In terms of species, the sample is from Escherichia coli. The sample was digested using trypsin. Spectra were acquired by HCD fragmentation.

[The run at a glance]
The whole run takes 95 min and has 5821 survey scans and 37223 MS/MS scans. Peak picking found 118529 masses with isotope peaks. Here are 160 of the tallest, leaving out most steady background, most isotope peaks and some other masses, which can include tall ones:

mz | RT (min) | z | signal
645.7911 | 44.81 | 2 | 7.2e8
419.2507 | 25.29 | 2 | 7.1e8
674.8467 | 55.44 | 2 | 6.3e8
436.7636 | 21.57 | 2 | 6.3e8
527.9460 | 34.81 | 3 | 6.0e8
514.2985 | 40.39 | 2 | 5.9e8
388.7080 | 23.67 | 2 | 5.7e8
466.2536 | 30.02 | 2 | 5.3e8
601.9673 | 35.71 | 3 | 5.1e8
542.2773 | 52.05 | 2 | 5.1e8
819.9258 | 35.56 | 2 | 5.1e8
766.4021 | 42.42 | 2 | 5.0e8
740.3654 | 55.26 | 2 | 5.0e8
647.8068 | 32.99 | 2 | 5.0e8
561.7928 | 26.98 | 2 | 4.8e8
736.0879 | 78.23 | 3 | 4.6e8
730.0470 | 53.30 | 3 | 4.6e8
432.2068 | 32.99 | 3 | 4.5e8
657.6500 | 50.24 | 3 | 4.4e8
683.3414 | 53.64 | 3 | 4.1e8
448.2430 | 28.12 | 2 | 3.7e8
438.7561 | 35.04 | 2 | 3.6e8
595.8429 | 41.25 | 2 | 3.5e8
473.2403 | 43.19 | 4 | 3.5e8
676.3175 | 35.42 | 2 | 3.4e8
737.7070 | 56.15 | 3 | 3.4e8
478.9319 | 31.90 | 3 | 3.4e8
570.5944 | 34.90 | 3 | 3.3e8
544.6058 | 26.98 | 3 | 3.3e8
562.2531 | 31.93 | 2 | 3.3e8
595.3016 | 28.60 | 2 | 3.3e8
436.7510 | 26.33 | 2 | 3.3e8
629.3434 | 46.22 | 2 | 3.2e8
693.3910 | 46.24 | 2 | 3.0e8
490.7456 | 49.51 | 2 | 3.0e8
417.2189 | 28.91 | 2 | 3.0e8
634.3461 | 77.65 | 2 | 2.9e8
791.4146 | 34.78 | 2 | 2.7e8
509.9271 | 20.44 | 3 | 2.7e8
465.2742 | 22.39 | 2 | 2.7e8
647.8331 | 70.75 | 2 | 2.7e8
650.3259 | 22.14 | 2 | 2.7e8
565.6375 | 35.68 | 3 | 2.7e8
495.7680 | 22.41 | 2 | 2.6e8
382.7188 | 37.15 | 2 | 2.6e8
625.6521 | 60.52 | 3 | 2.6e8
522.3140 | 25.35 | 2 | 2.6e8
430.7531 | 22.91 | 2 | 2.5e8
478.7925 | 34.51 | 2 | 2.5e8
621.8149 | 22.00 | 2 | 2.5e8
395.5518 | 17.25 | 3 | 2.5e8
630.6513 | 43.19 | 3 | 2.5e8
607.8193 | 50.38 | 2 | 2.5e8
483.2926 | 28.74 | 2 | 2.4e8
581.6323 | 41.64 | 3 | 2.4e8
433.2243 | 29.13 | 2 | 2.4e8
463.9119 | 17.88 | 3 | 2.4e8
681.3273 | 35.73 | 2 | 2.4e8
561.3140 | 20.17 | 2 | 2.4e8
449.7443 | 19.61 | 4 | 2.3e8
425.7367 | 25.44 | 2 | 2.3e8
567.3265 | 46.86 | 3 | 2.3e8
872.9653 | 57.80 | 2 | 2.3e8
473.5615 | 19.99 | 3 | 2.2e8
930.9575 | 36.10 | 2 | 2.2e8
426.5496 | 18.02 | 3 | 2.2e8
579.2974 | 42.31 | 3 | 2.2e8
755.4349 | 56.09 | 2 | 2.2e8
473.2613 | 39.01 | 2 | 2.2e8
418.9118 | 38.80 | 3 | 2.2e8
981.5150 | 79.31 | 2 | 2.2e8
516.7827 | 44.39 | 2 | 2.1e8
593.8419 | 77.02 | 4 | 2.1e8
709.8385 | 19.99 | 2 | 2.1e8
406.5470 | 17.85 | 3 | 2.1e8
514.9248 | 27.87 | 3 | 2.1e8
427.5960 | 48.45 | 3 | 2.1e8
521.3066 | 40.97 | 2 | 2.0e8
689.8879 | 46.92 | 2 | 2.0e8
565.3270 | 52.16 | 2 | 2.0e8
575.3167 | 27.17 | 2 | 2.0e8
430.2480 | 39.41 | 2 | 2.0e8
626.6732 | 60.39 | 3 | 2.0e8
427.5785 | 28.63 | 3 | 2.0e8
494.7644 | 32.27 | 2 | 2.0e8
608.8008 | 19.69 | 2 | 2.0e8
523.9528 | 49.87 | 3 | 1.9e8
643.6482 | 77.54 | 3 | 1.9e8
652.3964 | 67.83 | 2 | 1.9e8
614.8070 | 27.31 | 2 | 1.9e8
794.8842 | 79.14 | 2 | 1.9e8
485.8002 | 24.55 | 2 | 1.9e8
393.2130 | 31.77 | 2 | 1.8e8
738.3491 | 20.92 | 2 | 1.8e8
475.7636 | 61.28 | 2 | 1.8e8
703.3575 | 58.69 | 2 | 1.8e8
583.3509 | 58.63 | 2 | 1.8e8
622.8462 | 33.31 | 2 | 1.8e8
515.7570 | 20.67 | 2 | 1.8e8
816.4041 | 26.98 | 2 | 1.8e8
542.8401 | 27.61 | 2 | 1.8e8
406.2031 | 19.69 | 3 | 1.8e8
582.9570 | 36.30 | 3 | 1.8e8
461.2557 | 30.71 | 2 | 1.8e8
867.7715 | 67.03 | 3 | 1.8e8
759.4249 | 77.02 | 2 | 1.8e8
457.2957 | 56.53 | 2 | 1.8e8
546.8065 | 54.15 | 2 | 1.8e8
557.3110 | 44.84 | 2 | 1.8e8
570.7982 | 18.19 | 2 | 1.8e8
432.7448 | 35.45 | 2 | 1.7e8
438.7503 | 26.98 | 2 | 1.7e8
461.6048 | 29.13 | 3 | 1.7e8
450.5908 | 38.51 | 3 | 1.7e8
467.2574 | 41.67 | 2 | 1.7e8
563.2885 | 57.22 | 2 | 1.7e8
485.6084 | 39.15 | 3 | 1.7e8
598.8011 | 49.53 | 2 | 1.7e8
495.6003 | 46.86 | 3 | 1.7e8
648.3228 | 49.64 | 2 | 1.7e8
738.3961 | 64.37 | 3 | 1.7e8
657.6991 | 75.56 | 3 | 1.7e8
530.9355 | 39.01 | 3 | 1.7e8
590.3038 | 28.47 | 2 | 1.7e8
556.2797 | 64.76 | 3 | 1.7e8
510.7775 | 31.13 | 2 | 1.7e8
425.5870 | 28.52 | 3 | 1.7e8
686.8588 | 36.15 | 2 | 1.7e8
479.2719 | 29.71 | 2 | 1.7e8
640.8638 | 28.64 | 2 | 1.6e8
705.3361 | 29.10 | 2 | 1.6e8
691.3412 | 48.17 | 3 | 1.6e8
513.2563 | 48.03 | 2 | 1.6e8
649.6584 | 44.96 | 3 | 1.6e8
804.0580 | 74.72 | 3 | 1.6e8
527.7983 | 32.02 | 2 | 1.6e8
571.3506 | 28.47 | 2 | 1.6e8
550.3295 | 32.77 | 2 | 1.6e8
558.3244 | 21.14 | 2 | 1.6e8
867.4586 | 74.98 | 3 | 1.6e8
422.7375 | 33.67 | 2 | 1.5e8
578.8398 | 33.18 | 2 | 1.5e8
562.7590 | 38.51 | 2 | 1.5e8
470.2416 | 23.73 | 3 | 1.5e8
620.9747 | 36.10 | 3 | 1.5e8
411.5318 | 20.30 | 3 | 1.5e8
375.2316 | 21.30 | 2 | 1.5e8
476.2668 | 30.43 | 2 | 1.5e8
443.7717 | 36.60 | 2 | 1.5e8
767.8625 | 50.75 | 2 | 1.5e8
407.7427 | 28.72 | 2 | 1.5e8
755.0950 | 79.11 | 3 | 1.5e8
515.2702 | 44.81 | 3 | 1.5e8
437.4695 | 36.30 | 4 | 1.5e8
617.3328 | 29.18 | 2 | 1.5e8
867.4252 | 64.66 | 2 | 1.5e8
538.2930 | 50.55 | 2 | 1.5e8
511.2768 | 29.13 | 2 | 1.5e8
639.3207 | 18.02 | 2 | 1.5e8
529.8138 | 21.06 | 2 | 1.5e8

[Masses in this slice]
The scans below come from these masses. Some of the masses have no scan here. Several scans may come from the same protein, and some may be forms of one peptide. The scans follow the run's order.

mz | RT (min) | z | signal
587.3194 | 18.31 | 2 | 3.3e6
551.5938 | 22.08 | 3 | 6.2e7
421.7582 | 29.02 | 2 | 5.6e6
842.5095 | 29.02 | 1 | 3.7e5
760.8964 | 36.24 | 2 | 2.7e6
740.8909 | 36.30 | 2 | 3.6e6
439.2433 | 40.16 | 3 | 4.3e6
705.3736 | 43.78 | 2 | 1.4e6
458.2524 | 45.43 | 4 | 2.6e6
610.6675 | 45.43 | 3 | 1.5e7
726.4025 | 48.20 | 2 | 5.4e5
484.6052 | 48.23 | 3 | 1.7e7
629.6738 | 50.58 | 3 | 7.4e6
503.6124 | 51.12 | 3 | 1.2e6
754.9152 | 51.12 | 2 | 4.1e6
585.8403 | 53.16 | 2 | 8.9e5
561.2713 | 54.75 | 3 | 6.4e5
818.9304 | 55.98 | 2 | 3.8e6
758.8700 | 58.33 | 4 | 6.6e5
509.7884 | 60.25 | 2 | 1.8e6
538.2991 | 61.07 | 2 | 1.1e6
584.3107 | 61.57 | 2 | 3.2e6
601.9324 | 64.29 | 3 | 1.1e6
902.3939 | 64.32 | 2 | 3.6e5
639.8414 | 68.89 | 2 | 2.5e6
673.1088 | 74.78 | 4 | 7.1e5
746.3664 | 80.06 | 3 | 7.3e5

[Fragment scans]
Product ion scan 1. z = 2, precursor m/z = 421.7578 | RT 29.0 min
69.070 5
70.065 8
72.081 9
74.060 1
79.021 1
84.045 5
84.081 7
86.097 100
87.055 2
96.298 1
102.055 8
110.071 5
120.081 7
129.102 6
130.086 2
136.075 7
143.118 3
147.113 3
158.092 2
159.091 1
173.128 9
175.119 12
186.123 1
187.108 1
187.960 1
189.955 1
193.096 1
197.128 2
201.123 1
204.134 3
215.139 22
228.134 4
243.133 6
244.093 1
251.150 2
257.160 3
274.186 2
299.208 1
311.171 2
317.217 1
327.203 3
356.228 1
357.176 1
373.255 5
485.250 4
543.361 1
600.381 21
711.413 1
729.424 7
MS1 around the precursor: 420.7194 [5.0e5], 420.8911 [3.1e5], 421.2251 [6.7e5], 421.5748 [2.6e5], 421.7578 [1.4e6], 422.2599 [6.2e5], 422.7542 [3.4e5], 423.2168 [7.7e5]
Annotated peaks: 86.10 = immonium L/I; 215.14 = a2; 600.38 = y6; 175.12 = y1; 72.08 = immonium V; 102.06 = immonium E; 729.42 = y7; 243.13 = b2; 84.05 = immonium E-H2O; 373.26 = y3; 228.13 = internal GGI; 327.20 = internal GGIV; 257.16 = y2-NH3; 274.19 = y2; 158.09 = y1-NH3; 543.36 = y5; 356.23 = y3-NH3; 357.18 = b4; 711.41 = y7-H2O; 244.09 = internal EGG
Peptide: IEGGIVVR [99%]

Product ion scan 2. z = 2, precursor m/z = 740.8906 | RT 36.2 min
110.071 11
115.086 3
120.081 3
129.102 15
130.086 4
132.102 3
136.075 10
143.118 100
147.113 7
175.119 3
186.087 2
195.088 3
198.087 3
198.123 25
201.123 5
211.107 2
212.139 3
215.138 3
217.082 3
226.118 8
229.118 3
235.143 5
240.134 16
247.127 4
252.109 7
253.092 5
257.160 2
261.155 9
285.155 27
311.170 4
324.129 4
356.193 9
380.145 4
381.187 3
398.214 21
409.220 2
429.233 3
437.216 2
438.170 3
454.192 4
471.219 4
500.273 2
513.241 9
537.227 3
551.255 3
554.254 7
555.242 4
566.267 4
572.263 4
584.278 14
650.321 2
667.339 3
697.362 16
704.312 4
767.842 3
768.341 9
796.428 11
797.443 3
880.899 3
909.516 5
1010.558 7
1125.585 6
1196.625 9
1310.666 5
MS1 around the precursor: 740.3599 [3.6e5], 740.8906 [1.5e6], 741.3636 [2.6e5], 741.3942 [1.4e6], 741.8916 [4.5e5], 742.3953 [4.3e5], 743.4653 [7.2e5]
Annotated peaks: 143.12 = a1; 285.16 = b2; 398.21 = y3; 697.36 = y6; 129.10 = y1-H2O; 584.28 = y5; 110.07 = immonium H; 796.43 = y7; 261.16 = y2; 1196.63 = y11; 513.24 = y4; 356.19 = b3; 554.25 = b5-H2O; 1010.56 = y9; 147.11 = y1; 252.11 = internal HN; 1125.59 = y10; 1310.67 = y12; 909.52 = y8; 253.09 = internal DH; 572.26 = b5; 555.24 = b5-NH3; 454.19 = b4-NH3; 324.13 = internal ADH; 471.22 = b4; 130.09 = y1-NH3; 566.27 = y5-H2O; 215.14 = internal TL; 438.17 = internal ADHN; 217.08 = internal DT; 667.34 = b6-H2O; 381.19 = y3-NH3; 429.23 = internal DTLV; 257.16 = a2; 186.09 = internal NA; 437.22 = internal IADH
Peptide: [+57.0215]-LNADTLVIADHNK [85%]

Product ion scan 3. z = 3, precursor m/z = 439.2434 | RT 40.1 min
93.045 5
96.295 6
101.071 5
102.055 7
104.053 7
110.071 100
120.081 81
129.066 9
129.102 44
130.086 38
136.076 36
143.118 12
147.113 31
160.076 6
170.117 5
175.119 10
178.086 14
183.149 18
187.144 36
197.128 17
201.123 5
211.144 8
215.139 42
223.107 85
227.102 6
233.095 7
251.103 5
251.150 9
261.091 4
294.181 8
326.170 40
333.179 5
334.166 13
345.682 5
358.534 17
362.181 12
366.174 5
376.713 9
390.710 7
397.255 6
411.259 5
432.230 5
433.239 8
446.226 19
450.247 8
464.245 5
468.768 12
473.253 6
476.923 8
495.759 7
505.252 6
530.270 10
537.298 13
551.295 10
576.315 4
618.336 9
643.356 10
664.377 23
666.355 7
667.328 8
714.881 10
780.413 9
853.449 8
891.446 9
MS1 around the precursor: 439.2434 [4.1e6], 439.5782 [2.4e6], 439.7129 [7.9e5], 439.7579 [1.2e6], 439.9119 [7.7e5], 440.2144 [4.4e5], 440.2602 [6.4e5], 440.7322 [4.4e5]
Annotated peaks: 110.07 = immonium H; 120.08 = immonium F; 129.10 = y1-H2O; 215.14 = a2; 130.09 = y1-NH3; 147.11 = y1; 446.23 = b7-H2O^2; 358.53 = y8^3; 537.30 = y8^2; 468.77 = y7^2; 362.18 = b3-H2O; 530.27 = internal FRPE; 780.41 = b6; 891.45 = b7-H2O; 251.15 = internal IH; 294.18 = y2; 433.24 = parent-H2O^3; 102.06 = a1; 390.71 = b6^2; 227.10 = internal PE; 333.18 = b5-H2O^2
Peptide: EIHFRPELFK [99%]

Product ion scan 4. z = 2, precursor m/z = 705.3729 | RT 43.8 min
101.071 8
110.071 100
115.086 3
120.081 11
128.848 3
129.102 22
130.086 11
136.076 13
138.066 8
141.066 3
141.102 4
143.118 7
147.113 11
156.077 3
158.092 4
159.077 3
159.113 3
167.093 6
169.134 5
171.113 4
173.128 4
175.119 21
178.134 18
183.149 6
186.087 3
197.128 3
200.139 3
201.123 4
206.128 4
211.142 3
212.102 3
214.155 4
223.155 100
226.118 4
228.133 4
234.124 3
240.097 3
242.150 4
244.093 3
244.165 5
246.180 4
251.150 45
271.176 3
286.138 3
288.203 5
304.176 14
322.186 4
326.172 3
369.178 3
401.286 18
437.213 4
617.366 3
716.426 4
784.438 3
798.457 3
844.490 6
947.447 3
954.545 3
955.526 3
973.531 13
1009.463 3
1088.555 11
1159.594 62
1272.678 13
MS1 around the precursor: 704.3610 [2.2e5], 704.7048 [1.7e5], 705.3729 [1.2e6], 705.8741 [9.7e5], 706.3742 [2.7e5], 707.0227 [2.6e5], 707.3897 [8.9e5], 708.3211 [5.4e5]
Annotated peaks: 110.07 = immonium H; 223.16 = a2; 1159.59 = y10; 251.15 = b2; 175.12 = y1; 401.29 = y3; 304.18 = b3-H2O; 973.53 = y8; 1272.68 = y11; 1088.56 = y9; 101.07 = immonium Q; 844.49 = y7; 288.20 = y2; 437.21 = b4; 173.13 = internal VT-CO; 716.43 = y6; 201.12 = internal VT; 322.19 = b3; 158.09 = y1-NH3; 228.13 = internal QV; 617.37 = y5; 200.14 = internal QV-CO; 955.53 = y8-H2O; 271.18 = y2-NH3; 1009.46 = b9
Peptide: HIADEQVTDILR [99%]

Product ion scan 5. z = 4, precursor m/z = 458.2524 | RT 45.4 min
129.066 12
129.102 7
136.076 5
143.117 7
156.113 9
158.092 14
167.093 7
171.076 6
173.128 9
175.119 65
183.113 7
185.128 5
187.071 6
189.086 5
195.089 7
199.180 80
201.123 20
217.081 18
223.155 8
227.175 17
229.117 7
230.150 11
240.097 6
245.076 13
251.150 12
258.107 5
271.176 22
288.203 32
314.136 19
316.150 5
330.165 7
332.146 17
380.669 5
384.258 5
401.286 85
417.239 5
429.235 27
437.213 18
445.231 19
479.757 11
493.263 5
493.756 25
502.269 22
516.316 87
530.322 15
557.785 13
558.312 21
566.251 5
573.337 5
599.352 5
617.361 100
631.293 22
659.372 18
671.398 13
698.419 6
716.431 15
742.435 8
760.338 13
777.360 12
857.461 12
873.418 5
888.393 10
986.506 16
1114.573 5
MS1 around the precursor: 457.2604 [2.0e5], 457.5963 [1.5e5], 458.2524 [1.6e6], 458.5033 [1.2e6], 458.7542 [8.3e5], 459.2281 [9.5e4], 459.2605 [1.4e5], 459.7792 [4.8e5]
Against scan 4, this peptide measures about 420.25 Da heavier. Shared peaks include that scan's y1, y2, y3, y5 and y6. Shifted by that mass: scan 4's b2 to 671.40 (b6 here), b3 to 742.44 (b7 here), b4 to 857.46 (b8 here).
Annotated peaks: 617.36 = y5; 516.32 = y4; 401.29 = y3; 199.18 = a2; 175.12 = y1; 288.20 = y2; 429.24 = b8^2; 493.76 = b9^2; 271.18 = y2-NH3; 558.31 = b5; 201.12 = internal VT; 445.23 = internal IGHH; 217.08 = internal TD; 437.21 = internal HIAD; 332.15 = internal GHH; 227.18 = b2; 986.51 = b9; 530.32 = a5; 716.43 = y6; 158.09 = y1-NH3; 557.79 = b10^2; 671.40 = b6; 245.08 = internal DE; 857.46 = b8; 251.15 = internal HI; 173.13 = internal VT-CO; 742.44 = b7; 223.16 = internal HI-CO; 330.17 = internal TDI; 195.09 = internal GH; 229.12 = internal DI; 183.11 = internal VT-H2O; 167.09 = internal GH-CO; 187.07 = internal AD; 240.10 = internal EQ-H2O; 698.42 = y6-H2O; 1114.57 = b10; 384.26 = y3-NH3; 185.13 = internal IA; 189.09 = internal TD-CO; 316.15 = internal VTD; 258.11 = internal EQ; 599.35 = y5-H2O
Peptide: LIGHHIADEQVTDILR [99%]

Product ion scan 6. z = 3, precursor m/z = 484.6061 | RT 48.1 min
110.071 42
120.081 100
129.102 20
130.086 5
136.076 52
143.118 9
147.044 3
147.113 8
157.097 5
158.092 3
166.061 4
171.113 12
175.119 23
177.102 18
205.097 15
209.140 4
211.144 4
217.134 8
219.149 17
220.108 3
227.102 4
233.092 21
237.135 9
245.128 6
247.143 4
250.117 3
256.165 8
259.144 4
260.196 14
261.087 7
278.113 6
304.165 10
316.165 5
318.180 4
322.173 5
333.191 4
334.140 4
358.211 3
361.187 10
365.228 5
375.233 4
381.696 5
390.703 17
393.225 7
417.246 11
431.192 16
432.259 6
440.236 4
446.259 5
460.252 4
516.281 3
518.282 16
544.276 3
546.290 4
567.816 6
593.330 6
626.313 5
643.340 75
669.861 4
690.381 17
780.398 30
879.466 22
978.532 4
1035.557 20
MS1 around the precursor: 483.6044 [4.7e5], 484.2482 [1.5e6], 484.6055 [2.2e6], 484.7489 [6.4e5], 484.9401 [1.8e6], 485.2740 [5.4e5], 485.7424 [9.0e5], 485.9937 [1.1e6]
Annotated peaks: 120.08 = immonium F; 643.34 = y5; 110.07 = immonium H; 780.40 = y6; 175.12 = y1; 879.47 = y7; 1035.56 = b10; 129.10 = internal VG-CO; 177.10 = internal GF-CO; 219.15 = internal FV-CO; 390.70 = y6^2; 518.28 = b10^2; 205.10 = internal GF; 171.11 = b2; 417.25 = b4; 361.19 = internal GFVG; 304.17 = y2; 143.12 = a2; 237.14 = internal VH; 256.17 = internal VGV; 393.23 = internal GVVH; 567.82 = y10^2; 381.70 = y6-H2O^2; 322.17 = y5^2; 157.10 = internal VG; 626.31 = y5-NH3; 318.18 = b3; 247.14 = internal FV; 209.14 = internal VH-CO; 227.10 = internal PE; 669.86 = y12^2; 546.29 = y4; 978.53 = y8; 440.24 = y7^2; 158.09 = y1-NH3
Peptide: IGFVGVVHPELER [99%]

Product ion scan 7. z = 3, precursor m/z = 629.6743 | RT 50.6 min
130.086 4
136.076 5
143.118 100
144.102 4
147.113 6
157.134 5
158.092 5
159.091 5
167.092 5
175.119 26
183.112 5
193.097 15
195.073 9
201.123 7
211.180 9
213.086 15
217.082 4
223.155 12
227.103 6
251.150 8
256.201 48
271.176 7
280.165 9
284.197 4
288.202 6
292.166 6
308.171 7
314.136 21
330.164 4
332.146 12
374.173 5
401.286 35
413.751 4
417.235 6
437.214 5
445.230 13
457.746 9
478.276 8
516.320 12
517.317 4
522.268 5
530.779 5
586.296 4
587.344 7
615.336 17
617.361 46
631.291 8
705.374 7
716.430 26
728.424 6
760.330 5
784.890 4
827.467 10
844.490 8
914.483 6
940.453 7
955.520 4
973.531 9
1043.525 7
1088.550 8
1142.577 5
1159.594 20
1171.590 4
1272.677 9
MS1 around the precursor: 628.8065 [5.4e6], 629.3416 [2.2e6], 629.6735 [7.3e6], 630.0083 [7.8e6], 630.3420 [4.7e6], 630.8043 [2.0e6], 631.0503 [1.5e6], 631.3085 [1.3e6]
Against scan 5, this peptide measures about 57.02 Da heavier. The peaks in common include that scan's y1, y2, y3, y5 and y6. Moved by the same mass, divided by the ion's charge: scan 5's b2 to 284.20, b5 to 615.34, b6 to 728.42, b8 to 914.48, b8^2 to 457.75.
Annotated peaks: 143.12 = a1; 256.20 = a2; 617.36 = y5; 401.29 = y3; 716.43 = y6; 175.12 = y1; 1159.59 = y10; 615.34 = b5; 445.23 = internal IGHH; 332.15 = internal GHH; 223.16 = internal HI-CO; 827.47 = y7-NH3; 1272.68 = y11; 457.75 = b8^2; 973.53 = y8; 1088.55 = y9; 251.15 = internal HI; 844.49 = y7; 478.28 = b4; 705.37 = y12^2; 271.18 = y2-NH3; 587.34 = a5; 201.12 = internal VT; 1043.53 = b9; 308.17 = b5^2; 728.42 = b6; 914.48 = b8; 288.20 = y2; 522.27 = b9^2; 183.11 = internal VT-H2O; 437.21 = internal HIAD; 158.09 = y1-NH3; 1142.58 = y10-NH3; 955.52 = y8-H2O; 284.20 = b2; 330.16 = internal TDI; 586.30 = b10^2; 1171.59 = b10; 217.08 = internal TD
Peptide: [+57.0215]-LIGHHIADEQVTDILR [65%]; or LIGH[+57.0215]HIADEQVTDILR [5%]

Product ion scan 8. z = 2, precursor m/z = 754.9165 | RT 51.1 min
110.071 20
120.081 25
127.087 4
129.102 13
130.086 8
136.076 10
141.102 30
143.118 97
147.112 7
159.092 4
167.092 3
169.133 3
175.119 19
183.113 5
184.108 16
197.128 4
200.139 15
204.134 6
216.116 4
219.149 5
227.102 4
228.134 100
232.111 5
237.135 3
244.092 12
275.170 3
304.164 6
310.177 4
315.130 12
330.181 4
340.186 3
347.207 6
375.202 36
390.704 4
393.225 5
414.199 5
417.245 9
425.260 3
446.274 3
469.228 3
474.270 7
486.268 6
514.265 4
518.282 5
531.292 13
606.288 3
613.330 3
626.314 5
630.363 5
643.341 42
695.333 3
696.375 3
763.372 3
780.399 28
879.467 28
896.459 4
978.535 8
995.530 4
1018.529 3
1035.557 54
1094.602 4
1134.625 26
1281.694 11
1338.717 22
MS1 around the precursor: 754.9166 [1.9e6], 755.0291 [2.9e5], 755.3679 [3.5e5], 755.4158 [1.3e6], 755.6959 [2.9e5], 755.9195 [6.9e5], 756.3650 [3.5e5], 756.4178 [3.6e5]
Compared with scan 6, the neutral mass is about 57.02 Da heavier. Shared peaks include that scan's y1, y2, y5, y6, y6^2, y7 and y8. Moved by the same mass: scan 6's b2 to 228.13, b3 to 375.20, b4 to 474.27.
Annotated peaks: 228.13 = b2; 143.12 = a1; 1035.56 = y9; 643.34 = y5; 375.20 = b3; 780.40 = y6; 879.47 = y7; 1134.63 = y10; 120.08 = immonium F; 1338.72 = y12; 110.07 = immonium H; 175.12 = y1; 200.14 = a2; 531.29 = b5; 1281.69 = y11; 417.25 = y3; 978.54 = y8; 474.27 = b4; 304.16 = y2; 347.21 = a3; 626.31 = y5-NH3; 630.36 = b6; 518.28 = y9^2; 393.23 = internal GVVH; 390.70 = y6^2; 227.10 = internal PE; 446.27 = a4; 469.23 = internal PELE; 763.37 = y6-NH3; 1018.53 = y9-NH3; 340.19 = internal PEL; 237.14 = internal VH
Peptide: [+57.0215]-IGFVGVVHPELER [90%]

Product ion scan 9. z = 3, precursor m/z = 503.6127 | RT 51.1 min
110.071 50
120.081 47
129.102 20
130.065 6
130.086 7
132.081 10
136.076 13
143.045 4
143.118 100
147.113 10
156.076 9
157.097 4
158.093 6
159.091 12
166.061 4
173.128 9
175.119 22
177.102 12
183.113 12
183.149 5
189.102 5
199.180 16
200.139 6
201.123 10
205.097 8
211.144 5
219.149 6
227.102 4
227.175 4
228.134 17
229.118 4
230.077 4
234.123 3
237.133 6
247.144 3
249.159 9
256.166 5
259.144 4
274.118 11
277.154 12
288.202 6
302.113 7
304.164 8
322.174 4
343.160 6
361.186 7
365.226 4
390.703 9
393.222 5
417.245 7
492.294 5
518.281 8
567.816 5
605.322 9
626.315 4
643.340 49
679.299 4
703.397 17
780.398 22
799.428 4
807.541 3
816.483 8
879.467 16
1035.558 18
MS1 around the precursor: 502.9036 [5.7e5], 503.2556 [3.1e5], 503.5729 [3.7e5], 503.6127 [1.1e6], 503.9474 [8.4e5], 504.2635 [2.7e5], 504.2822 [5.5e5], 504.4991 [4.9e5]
Same neutral mass as scan 8, at another charge and at about the same time. The peaks in common include scan 8's y2, y3, y5, y6, y6^2, y7, y9 and y9^2.
Annotated peaks: 143.12 = a1; 110.07 = immonium H; 643.34 = y5; 120.08 = immonium F; 175.12 = y1; 780.40 = y6; 129.10 = internal VG-CO; 1035.56 = y9; 228.13 = b2; 879.47 = y7; 177.10 = internal GF-CO; 390.70 = y6^2; 518.28 = y9^2; 205.10 = internal GF; 304.16 = y2; 417.25 = y3; 361.19 = internal GFVG; 219.15 = internal FV-CO; 200.14 = a2; 158.09 = y1-NH3; 237.13 = internal VH; 567.82 = y10^2; 256.17 = internal VGV; 393.22 = internal GVVH; 227.10 = internal PE; 626.32 = y5-NH3; 157.10 = internal VG; 322.17 = y5^2; 247.14 = internal FV
Peptide: [+57.0215]-IGFVGVVHPELER [65%]

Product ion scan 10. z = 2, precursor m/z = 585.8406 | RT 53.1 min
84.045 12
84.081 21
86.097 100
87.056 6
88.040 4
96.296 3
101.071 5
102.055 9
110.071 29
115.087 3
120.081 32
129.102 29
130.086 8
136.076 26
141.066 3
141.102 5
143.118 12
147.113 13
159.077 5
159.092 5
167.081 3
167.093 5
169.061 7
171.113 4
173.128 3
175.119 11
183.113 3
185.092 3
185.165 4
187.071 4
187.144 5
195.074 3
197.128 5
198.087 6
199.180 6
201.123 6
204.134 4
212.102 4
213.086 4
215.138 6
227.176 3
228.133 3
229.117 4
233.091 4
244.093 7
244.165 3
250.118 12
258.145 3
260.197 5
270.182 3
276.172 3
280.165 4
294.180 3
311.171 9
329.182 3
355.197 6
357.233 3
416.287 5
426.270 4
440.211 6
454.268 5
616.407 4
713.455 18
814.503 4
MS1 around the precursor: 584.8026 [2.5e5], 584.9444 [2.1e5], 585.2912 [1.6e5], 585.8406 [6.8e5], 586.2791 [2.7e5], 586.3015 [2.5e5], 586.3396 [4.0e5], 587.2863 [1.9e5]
Annotated peaks: 86.10 = immonium L/I; 129.10 = y1-H2O; 84.08 = immonium K-NH3; 713.46 = y7; 147.11 = y1; 84.05 = immonium E-H2O; 102.06 = a1; 130.09 = y1-NH3; 244.09 = b3; 169.06 = b2-H2O; 440.21 = b5-H2O; 355.20 = internal PSLG; 260.20 = y2; 159.08 = a2; 454.27 = internal PSLGV; 416.29 = y4; 814.50 = y8; 187.07 = b2; 616.41 = y6; 357.23 = y7^2; 329.18 = internal GGLT; 270.18 = internal LGV; 228.13 = internal GGL; 258.15 = internal SLG
Peptide: EGGLTPSLGVLK [99%]

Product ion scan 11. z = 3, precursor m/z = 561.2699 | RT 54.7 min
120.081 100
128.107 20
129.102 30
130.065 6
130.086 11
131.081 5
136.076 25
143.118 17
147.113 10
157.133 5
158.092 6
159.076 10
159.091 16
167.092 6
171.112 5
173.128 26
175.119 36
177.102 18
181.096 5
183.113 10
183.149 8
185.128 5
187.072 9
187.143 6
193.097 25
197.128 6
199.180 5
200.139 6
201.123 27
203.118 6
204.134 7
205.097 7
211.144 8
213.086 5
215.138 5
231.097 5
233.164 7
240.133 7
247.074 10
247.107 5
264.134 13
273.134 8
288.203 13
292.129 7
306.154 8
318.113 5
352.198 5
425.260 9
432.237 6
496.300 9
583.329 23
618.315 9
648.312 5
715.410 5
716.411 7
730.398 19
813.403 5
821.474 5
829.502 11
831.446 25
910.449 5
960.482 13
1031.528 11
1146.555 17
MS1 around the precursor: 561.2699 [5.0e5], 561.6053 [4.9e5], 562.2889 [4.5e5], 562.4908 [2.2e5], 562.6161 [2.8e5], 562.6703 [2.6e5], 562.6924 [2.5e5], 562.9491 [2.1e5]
Annotated peaks: 120.08 = immonium F; 175.12 = y1; 201.12 = b2; 173.13 = a2; 831.45 = y7; 583.33 = y5; 730.40 = y6; 177.10 = internal GF-CO; 1146.56 = y10; 960.48 = y8; 288.20 = y2; 1031.53 = y9; 159.08 = internal TG; 183.11 = b2-H2O; 247.07 = internal MD; 187.07 = internal DA; 496.30 = y4; 425.26 = y3; 240.13 = b3-H2O; 205.10 = internal GF; 158.09 = y1-NH3; 131.08 = internal TG-CO; 213.09 = internal ET-H2O; 231.10 = internal ET; 318.11 = internal MDA
Peptide: VTGFMDAETFSAHLR [99%]

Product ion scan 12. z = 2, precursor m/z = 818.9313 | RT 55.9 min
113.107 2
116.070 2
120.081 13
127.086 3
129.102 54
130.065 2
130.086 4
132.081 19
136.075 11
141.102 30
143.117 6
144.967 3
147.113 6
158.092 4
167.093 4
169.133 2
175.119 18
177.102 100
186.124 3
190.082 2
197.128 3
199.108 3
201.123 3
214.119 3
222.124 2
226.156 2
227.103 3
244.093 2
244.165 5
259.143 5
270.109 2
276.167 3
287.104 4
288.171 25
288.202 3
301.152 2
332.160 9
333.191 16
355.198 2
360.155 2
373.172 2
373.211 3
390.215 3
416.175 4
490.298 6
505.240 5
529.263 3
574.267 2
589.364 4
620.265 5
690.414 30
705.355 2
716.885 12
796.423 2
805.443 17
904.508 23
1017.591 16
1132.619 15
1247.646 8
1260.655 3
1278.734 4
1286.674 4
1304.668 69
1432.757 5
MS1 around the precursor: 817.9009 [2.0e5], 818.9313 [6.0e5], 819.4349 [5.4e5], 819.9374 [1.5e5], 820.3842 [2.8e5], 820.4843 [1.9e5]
Annotated peaks: 177.10 = a1; 1304.67 = y12; 690.41 = y6; 904.51 = y8; 175.12 = y1; 805.44 = y7; 333.19 = b2; 1017.59 = y9; 1132.62 = y10; 120.08 = immonium F; 716.89 = y13^2; 1247.65 = y11; 490.30 = y4; 259.14 = y2-NH3; 505.24 = b4; 620.27 = b5; 1432.76 = y13; 158.09 = y1-NH3; 416.18 = internal KGDD; 589.36 = y5; 276.17 = y2; 201.12 = internal TV; 186.12 = internal KG; 390.22 = b3; 301.15 = internal KGD
Peptide: [+57.0215]-FKGDDIVDTVTLTR [90%]

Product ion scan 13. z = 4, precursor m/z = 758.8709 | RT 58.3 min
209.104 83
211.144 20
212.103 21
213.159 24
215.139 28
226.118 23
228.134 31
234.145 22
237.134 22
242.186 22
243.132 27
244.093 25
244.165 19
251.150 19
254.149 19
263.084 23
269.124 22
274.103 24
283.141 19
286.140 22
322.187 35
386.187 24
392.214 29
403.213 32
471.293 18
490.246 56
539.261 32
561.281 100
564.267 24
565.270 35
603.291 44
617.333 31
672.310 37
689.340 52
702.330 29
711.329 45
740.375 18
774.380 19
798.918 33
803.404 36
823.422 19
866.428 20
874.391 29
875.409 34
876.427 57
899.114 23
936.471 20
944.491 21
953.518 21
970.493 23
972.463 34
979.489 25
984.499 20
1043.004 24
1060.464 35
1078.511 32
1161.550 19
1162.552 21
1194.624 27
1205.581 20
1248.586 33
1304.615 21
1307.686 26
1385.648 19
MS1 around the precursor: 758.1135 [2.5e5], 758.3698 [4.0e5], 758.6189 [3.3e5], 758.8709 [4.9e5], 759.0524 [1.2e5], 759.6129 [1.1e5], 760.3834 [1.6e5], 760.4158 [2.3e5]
Annotated peaks: 561.28 = y5; 490.25 = y4; 689.34 = y6; 603.29 = b11^2; 672.31 = y6-NH3; 565.27 = b5; 1060.46 = b9-NH3; 875.41 = y7; 1248.59 = y12; 403.21 = y3; 1078.51 = b21^2; 539.26 = b9^2; 228.13 = internal NL; 702.33 = b6; 244.09 = internal EN; 1043.00 = b20^2; 386.19 = y3-NH3; 213.16 = internal VL; 237.13 = internal VH; 944.49 = b8-H2O; 1162.55 = b22-H2O^2; 1304.62 = b12; 1205.58 = b11; 251.15 = internal LH; 1161.55 = y11; 283.14 = b5^2; 1385.65 = y13; 823.42 = b15^2
Peptide: AENLHHFLDAGVLEVHSSAGAWQASPMR at M+2 [99%]

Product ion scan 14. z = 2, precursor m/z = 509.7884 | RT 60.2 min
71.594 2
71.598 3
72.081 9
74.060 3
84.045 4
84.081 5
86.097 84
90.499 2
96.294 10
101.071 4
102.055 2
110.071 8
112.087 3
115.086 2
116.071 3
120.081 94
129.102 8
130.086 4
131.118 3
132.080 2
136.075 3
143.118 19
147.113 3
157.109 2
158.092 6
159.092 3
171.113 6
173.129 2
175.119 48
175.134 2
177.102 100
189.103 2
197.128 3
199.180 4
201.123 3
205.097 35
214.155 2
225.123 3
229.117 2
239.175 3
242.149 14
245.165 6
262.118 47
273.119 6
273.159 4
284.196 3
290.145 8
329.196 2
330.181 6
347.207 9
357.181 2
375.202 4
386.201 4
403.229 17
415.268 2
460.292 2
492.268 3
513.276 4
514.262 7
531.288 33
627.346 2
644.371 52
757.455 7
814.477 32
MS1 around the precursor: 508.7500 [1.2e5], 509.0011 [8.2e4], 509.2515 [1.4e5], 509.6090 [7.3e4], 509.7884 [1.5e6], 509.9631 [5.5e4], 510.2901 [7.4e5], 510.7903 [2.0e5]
Annotated peaks: 177.10 = a2; 120.08 = immonium F; 86.10 = immonium L/I; 644.37 = y5; 175.12 = y1; 262.12 = b3; 205.10 = b2; 531.29 = y4; 814.48 = y7; 143.12 = internal GL-CO; 403.23 = y3; 242.15 = internal LQ; 347.21 = a4; 290.15 = y2; 514.26 = y4-NH3; 757.46 = y6; 158.09 = y1-NH3; 273.12 = y2-NH3; 171.11 = internal GL; 386.20 = y3-NH3; 513.28 = y4-H2O; 84.05 = immonium Q-NH3; 101.07 = immonium Q; 375.20 = b4; 112.09 = immonium R-NH3; 201.12 = internal LD-CO; 284.20 = internal GLL; 229.12 = internal LD; 214.16 = internal LQ-CO; 157.11 = y1-H2O; 627.35 = y5-NH3
Peptide: GFGLLQLDR [99%]

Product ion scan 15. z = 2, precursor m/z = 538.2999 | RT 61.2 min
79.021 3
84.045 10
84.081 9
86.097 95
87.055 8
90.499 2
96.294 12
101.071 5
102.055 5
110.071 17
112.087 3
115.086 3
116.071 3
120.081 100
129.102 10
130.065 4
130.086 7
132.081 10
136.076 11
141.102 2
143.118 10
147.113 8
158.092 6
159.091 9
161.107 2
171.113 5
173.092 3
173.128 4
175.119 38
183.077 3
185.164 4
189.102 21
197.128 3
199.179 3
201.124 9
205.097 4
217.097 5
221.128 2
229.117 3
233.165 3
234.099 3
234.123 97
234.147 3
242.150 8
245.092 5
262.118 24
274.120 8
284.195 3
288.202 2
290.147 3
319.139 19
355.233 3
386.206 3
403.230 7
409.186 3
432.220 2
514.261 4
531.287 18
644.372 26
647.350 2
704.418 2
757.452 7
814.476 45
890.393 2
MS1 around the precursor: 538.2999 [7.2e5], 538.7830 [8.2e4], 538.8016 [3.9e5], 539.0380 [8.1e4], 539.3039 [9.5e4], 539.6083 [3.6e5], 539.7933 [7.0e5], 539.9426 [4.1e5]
Against scan 14, the neutral mass is about 57.02 Da heavier. The peaks in common include that scan's y1, y2, y3, y4, y5, y6 and y7. Moved by the same mass: scan 14's b2 to 262.12, b3 to 319.14, b4 to 432.22.
Annotated peaks: 120.08 = immonium F; 234.12 = a2; 86.10 = immonium L/I; 814.48 = y7; 175.12 = y1; 644.37 = y5; 262.12 = b2; 319.14 = b3; 531.29 = y4; 84.05 = immonium Q-NH3; 143.12 = internal GL-CO; 201.12 = internal LD-CO; 87.06 = a1; 242.15 = internal LQ; 757.45 = y6; 403.23 = y3; 158.09 = y1-NH3; 101.07 = immonium Q; 171.11 = internal GL; 514.26 = y4-NH3; 205.10 = internal FG; 386.21 = y3-NH3; 284.20 = internal GLL; 290.15 = y2; 112.09 = immonium R-NH3; 229.12 = internal LD; 355.23 = internal LLQ; 432.22 = b4
Peptide: [+57.0215]-GFGLLQLDR [65%]

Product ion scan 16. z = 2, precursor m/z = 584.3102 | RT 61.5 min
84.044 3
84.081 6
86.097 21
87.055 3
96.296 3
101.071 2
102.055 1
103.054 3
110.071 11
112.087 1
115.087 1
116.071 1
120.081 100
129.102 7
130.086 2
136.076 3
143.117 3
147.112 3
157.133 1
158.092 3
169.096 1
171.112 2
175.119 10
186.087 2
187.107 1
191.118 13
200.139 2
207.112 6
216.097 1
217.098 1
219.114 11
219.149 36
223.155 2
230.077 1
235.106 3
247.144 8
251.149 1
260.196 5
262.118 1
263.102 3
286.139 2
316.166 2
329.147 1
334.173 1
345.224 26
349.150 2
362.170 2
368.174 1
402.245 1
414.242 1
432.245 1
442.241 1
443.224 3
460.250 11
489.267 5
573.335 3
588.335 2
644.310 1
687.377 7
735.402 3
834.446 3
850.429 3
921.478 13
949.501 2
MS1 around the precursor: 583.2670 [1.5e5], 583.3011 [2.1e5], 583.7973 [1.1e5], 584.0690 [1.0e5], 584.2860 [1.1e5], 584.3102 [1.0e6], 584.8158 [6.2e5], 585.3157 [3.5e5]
Annotated peaks: 120.08 = immonium F; 219.15 = internal FV-CO; 86.10 = immonium L/I; 191.12 = a2; 219.11 = b2; 247.14 = internal FV; 129.10 = y1-H2O; 84.08 = immonium K-NH3; 489.27 = y5; 260.20 = y2; 147.11 = y1; 850.43 = y8; 143.12 = internal AV-CO; 235.11 = internal DF-CO; 263.10 = internal DF; 735.40 = y7; 588.34 = y6; 949.50 = y9; 362.17 = internal VDF; 130.09 = y1-NH3; 286.14 = internal AVD; 171.11 = internal AV; 230.08 = internal GGD; 329.15 = internal VGGD; 432.25 = y4
Peptide: FAVDFVGGDLK [90%]

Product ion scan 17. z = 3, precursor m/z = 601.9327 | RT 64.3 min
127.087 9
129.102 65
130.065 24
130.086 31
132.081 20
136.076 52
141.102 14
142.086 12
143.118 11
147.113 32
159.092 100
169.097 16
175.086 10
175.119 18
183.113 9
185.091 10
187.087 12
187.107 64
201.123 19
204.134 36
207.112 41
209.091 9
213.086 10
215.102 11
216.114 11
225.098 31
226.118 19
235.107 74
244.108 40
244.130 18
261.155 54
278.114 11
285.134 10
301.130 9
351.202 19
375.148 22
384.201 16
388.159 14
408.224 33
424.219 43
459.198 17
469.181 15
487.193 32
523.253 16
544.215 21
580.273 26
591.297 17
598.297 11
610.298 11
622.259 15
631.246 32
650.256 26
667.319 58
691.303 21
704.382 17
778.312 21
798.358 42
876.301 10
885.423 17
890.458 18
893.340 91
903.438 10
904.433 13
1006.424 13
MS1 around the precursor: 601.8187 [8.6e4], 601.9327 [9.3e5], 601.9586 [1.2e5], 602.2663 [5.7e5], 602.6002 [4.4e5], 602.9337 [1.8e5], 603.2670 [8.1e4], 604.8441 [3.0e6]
Annotated peaks: 159.09 = immonium W; 893.34 = b7; 235.11 = a2; 129.10 = y1-H2O; 667.32 = y5; 261.16 = y2; 136.08 = immonium Y; 424.22 = y3; 798.36 = y6; 244.11 = internal GW; 147.11 = y1; 487.19 = b4; 130.09 = y1-NH3; 225.10 = internal SH; 650.26 = b5; 375.15 = internal MGW; 544.22 = internal HYQD; 778.31 = b6; 244.13 = y2-NH3; 459.20 = a4; 469.18 = b4-H2O; 622.26 = a5; 388.16 = internal SHY; 1006.42 = b8; 278.11 = internal YN; 216.11 = internal GW-CO; 610.30 = y4; 301.13 = internal HY
Peptide: DFSHYQDIMGWYNK [99%]

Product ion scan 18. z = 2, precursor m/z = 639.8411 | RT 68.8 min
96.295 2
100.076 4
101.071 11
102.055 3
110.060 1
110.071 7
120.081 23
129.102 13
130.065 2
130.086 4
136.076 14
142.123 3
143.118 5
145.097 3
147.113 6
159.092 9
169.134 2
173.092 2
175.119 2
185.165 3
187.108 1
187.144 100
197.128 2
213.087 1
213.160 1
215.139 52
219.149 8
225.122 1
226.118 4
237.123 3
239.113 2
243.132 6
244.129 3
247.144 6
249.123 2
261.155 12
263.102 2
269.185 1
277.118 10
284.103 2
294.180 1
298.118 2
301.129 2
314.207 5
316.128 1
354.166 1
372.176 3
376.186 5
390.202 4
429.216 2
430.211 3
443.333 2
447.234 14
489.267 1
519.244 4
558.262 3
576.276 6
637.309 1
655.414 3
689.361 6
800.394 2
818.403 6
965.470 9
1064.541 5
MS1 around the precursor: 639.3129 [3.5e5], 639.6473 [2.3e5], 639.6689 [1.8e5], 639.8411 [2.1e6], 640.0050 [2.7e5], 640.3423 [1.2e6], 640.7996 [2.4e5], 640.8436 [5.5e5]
Annotated peaks: 187.14 = a2; 215.14 = b2; 120.08 = immonium F; 447.23 = y3; 129.10 = y1-H2O; 261.16 = y2; 277.12 = internal FE; 965.47 = y7; 159.09 = immonium W; 219.15 = internal VF-CO; 243.13 = internal EL; 247.14 = internal VF; 147.11 = y1; 689.36 = y5; 576.28 = y4; 818.40 = y6; 1064.54 = y8; 376.19 = internal VFE; 314.21 = b3; 390.20 = internal FEL; 519.24 = internal FELE; 130.09 = y1-NH3; 244.13 = y2-NH3; 558.26 = y4-H2O; 372.18 = internal ELE; 430.21 = y3-NH3; 185.17 = internal LV-CO; 102.06 = immonium E; 301.13 = internal WN; 249.12 = internal FE-CO; 298.12 = internal EW-H2O; 197.13 = b2-H2O; 800.39 = y6-H2O; 429.22 = internal LEW; 225.12 = internal EL-H2O; 354.17 = internal ELE-H2O; 213.16 = internal LV; 316.13 = internal EW; 489.27 = internal LVFE
Peptide: TLVFELEWNK [99%]

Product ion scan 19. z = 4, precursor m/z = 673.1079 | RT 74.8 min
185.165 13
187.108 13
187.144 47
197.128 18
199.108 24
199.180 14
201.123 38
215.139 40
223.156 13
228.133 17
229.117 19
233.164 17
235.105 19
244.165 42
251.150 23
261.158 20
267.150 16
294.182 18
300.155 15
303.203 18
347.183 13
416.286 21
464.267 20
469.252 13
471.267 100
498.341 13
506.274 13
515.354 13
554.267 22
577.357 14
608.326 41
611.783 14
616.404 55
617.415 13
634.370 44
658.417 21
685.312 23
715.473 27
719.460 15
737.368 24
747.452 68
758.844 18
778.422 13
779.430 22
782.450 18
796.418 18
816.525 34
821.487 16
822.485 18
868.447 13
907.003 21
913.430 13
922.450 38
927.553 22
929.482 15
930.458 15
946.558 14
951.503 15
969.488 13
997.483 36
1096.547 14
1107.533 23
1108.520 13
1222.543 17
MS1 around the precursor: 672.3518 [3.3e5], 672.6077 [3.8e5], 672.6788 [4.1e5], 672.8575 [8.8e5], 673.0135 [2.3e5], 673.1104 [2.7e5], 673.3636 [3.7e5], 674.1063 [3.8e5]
Annotated peaks: 471.27 = y4; 747.45 = b7; 634.37 = b6; 608.33 = y5; 922.45 = y8; 737.37 = y6; 1107.53 = y10; 685.31 = y12^2; 251.15 = b2; 554.27 = y10^2; 927.55 = b9-H2O; 464.27 = b4; 758.84 = y13^2; 1222.54 = y11; 719.46 = a7; 611.78 = y11^2; 577.36 = b5; 223.16 = a2; 347.18 = b3-H2O
Peptide: HLNVLGLPTILFFDGQGQEHPQAR at M+2 [99%]

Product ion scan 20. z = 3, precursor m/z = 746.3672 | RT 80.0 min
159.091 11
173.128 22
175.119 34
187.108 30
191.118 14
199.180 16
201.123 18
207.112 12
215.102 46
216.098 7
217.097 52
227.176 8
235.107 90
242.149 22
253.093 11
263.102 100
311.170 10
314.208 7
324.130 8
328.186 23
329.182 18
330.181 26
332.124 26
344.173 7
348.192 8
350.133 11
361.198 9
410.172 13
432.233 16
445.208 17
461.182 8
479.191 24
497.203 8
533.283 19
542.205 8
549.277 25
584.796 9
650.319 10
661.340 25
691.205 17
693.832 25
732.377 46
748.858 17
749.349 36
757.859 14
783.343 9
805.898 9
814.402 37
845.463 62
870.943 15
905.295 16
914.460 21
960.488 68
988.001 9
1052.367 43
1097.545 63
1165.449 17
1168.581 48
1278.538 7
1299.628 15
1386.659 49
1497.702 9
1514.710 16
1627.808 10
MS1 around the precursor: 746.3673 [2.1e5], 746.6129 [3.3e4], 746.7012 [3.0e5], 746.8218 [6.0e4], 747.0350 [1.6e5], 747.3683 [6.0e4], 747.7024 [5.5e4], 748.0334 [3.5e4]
Annotated peaks: 263.10 = b2; 235.11 = a2; 960.49 = y8; 1097.55 = y9; 845.46 = y7; 1386.66 = y12; 1168.58 = y10; 732.38 = y6; 814.40 = y14^2; 749.35 = y13-NH3^2; 175.12 = y1; 332.12 = internal DFS-H2O; 330.18 = internal FSI-H2O; 549.28 = y9^2; 693.83 = y12^2; 661.34 = y5; 479.19 = b4-H2O; 242.15 = internal LQ; 173.13 = internal SI-CO; 914.46 = y16^2; 533.28 = y4; 201.12 = internal SI; 329.18 = internal LQS; 748.86 = y13-H2O^2; 1514.71 = y13; 432.23 = y3; 199.18 = internal IL-CO; 1299.63 = y11; 870.94 = y15^2; 757.86 = y13^2; 410.17 = b3; 350.13 = internal DFS; 253.09 = internal HD; 159.09 = immonium W; 311.17 = internal LQS-H2O; 1627.81 = y14; 650.32 = y11^2; 584.80 = y10^2; 988.00 = y17^2; 361.20 = y2; 227.18 = internal IL; 324.13 = internal AHD; 497.20 = b4; 348.19 = internal FSI; 314.21 = internal SIL; 216.10 = internal QS; 344.17 = y2-NH3
Peptide: FDFSILQSMAHDLAQTAWR [99%]

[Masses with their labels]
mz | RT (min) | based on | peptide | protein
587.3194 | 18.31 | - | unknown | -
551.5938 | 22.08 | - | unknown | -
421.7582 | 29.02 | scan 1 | IEGGIVVR | pheT
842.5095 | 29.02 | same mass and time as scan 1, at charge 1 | IEGGIVVR | pheT
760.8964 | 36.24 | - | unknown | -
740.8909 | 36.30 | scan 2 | [+57.0215]-LNADTLVIADHNK | pheT
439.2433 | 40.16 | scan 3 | EIHFRPELFK | mdoD
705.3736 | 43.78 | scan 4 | HIADEQVTDILR | pheT
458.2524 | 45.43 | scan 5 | LIGHHIADEQVTDILR | pheT
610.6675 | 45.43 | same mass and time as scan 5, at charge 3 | LIGHHIADEQVTDILR | pheT
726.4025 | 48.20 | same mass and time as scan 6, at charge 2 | IGFVGVVHPELER | pheT
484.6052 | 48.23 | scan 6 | IGFVGVVHPELER | pheT
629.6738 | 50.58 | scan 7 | [+57.0215]-LIGHHIADEQVTDILR (uncertain) | pheT, if the peptide is right
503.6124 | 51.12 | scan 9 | [+57.0215]-IGFVGVVHPELER (uncertain) | pheT, if the peptide is right
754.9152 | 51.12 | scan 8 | [+57.0215]-IGFVGVVHPELER | pheT
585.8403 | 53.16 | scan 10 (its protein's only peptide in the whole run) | EGGLTPSLGVLK | cutC (rests on one peptide)
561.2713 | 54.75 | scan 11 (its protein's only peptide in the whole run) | VTGFMDAETFSAHLR | dsbD (rests on one peptide)
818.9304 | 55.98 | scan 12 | [+57.0215]-FKGDDIVDTVTLTR | yeiP
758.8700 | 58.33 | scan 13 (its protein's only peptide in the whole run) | AENLHHFLDAGVLEVHSSAGAWQASPMR at M+2 | cutC (rests on one peptide)
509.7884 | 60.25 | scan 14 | GFGLLQLDR | mdoD
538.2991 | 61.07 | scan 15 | [+57.0215]-GFGLLQLDR (uncertain) | mdoD, if the peptide is right
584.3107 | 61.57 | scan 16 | FAVDFVGGDLK | mdoD
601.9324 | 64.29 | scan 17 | DFSHYQDIMGWYNK | mdoD
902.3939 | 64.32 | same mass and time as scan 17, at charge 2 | DFSHYQDIMGWYNK | mdoD
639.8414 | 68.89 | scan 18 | TLVFELEWNK | pheT
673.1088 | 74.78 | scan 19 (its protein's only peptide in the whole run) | HLNVLGLPTILFFDGQGQEHPQAR at M+2 | dsbD (rests on one peptide)
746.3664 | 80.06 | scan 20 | FDFSILQSMAHDLAQTAWR | mdoD

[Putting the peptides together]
- Scans 1, 2, 4, 5, 6, 8 and 18: 6 peptides of Phenylalanine--tRNA ligase beta subunit (pheT, Q8XE32). These scans cover residues 272-279, 297-309, 416-431, 659-671 and 679-688 of its 795 residues. Scans 7 and 9 may belong here too.
- Scans 3, 14, 16, 17 and 20: 5 peptides of Glucans biosynthesis protein D (mdoD, Q8X9V1). These scans cover residues 45-63, 130-139, 336-358 and 455-465 of its 551 residues. Scan 15 may belong here too.
- Scans 10 and 13: 2 peptides of PF03932 family protein CutC (cutC, Q8XCH4). These scans cover residues 33-44 and 181-208 of its 248 residues.
- Scans 11 and 19: 2 peptides of Thiol:disulfide interchange protein DsbD (dsbD, P58162). These scans cover residues 523-561 of its 565 residues.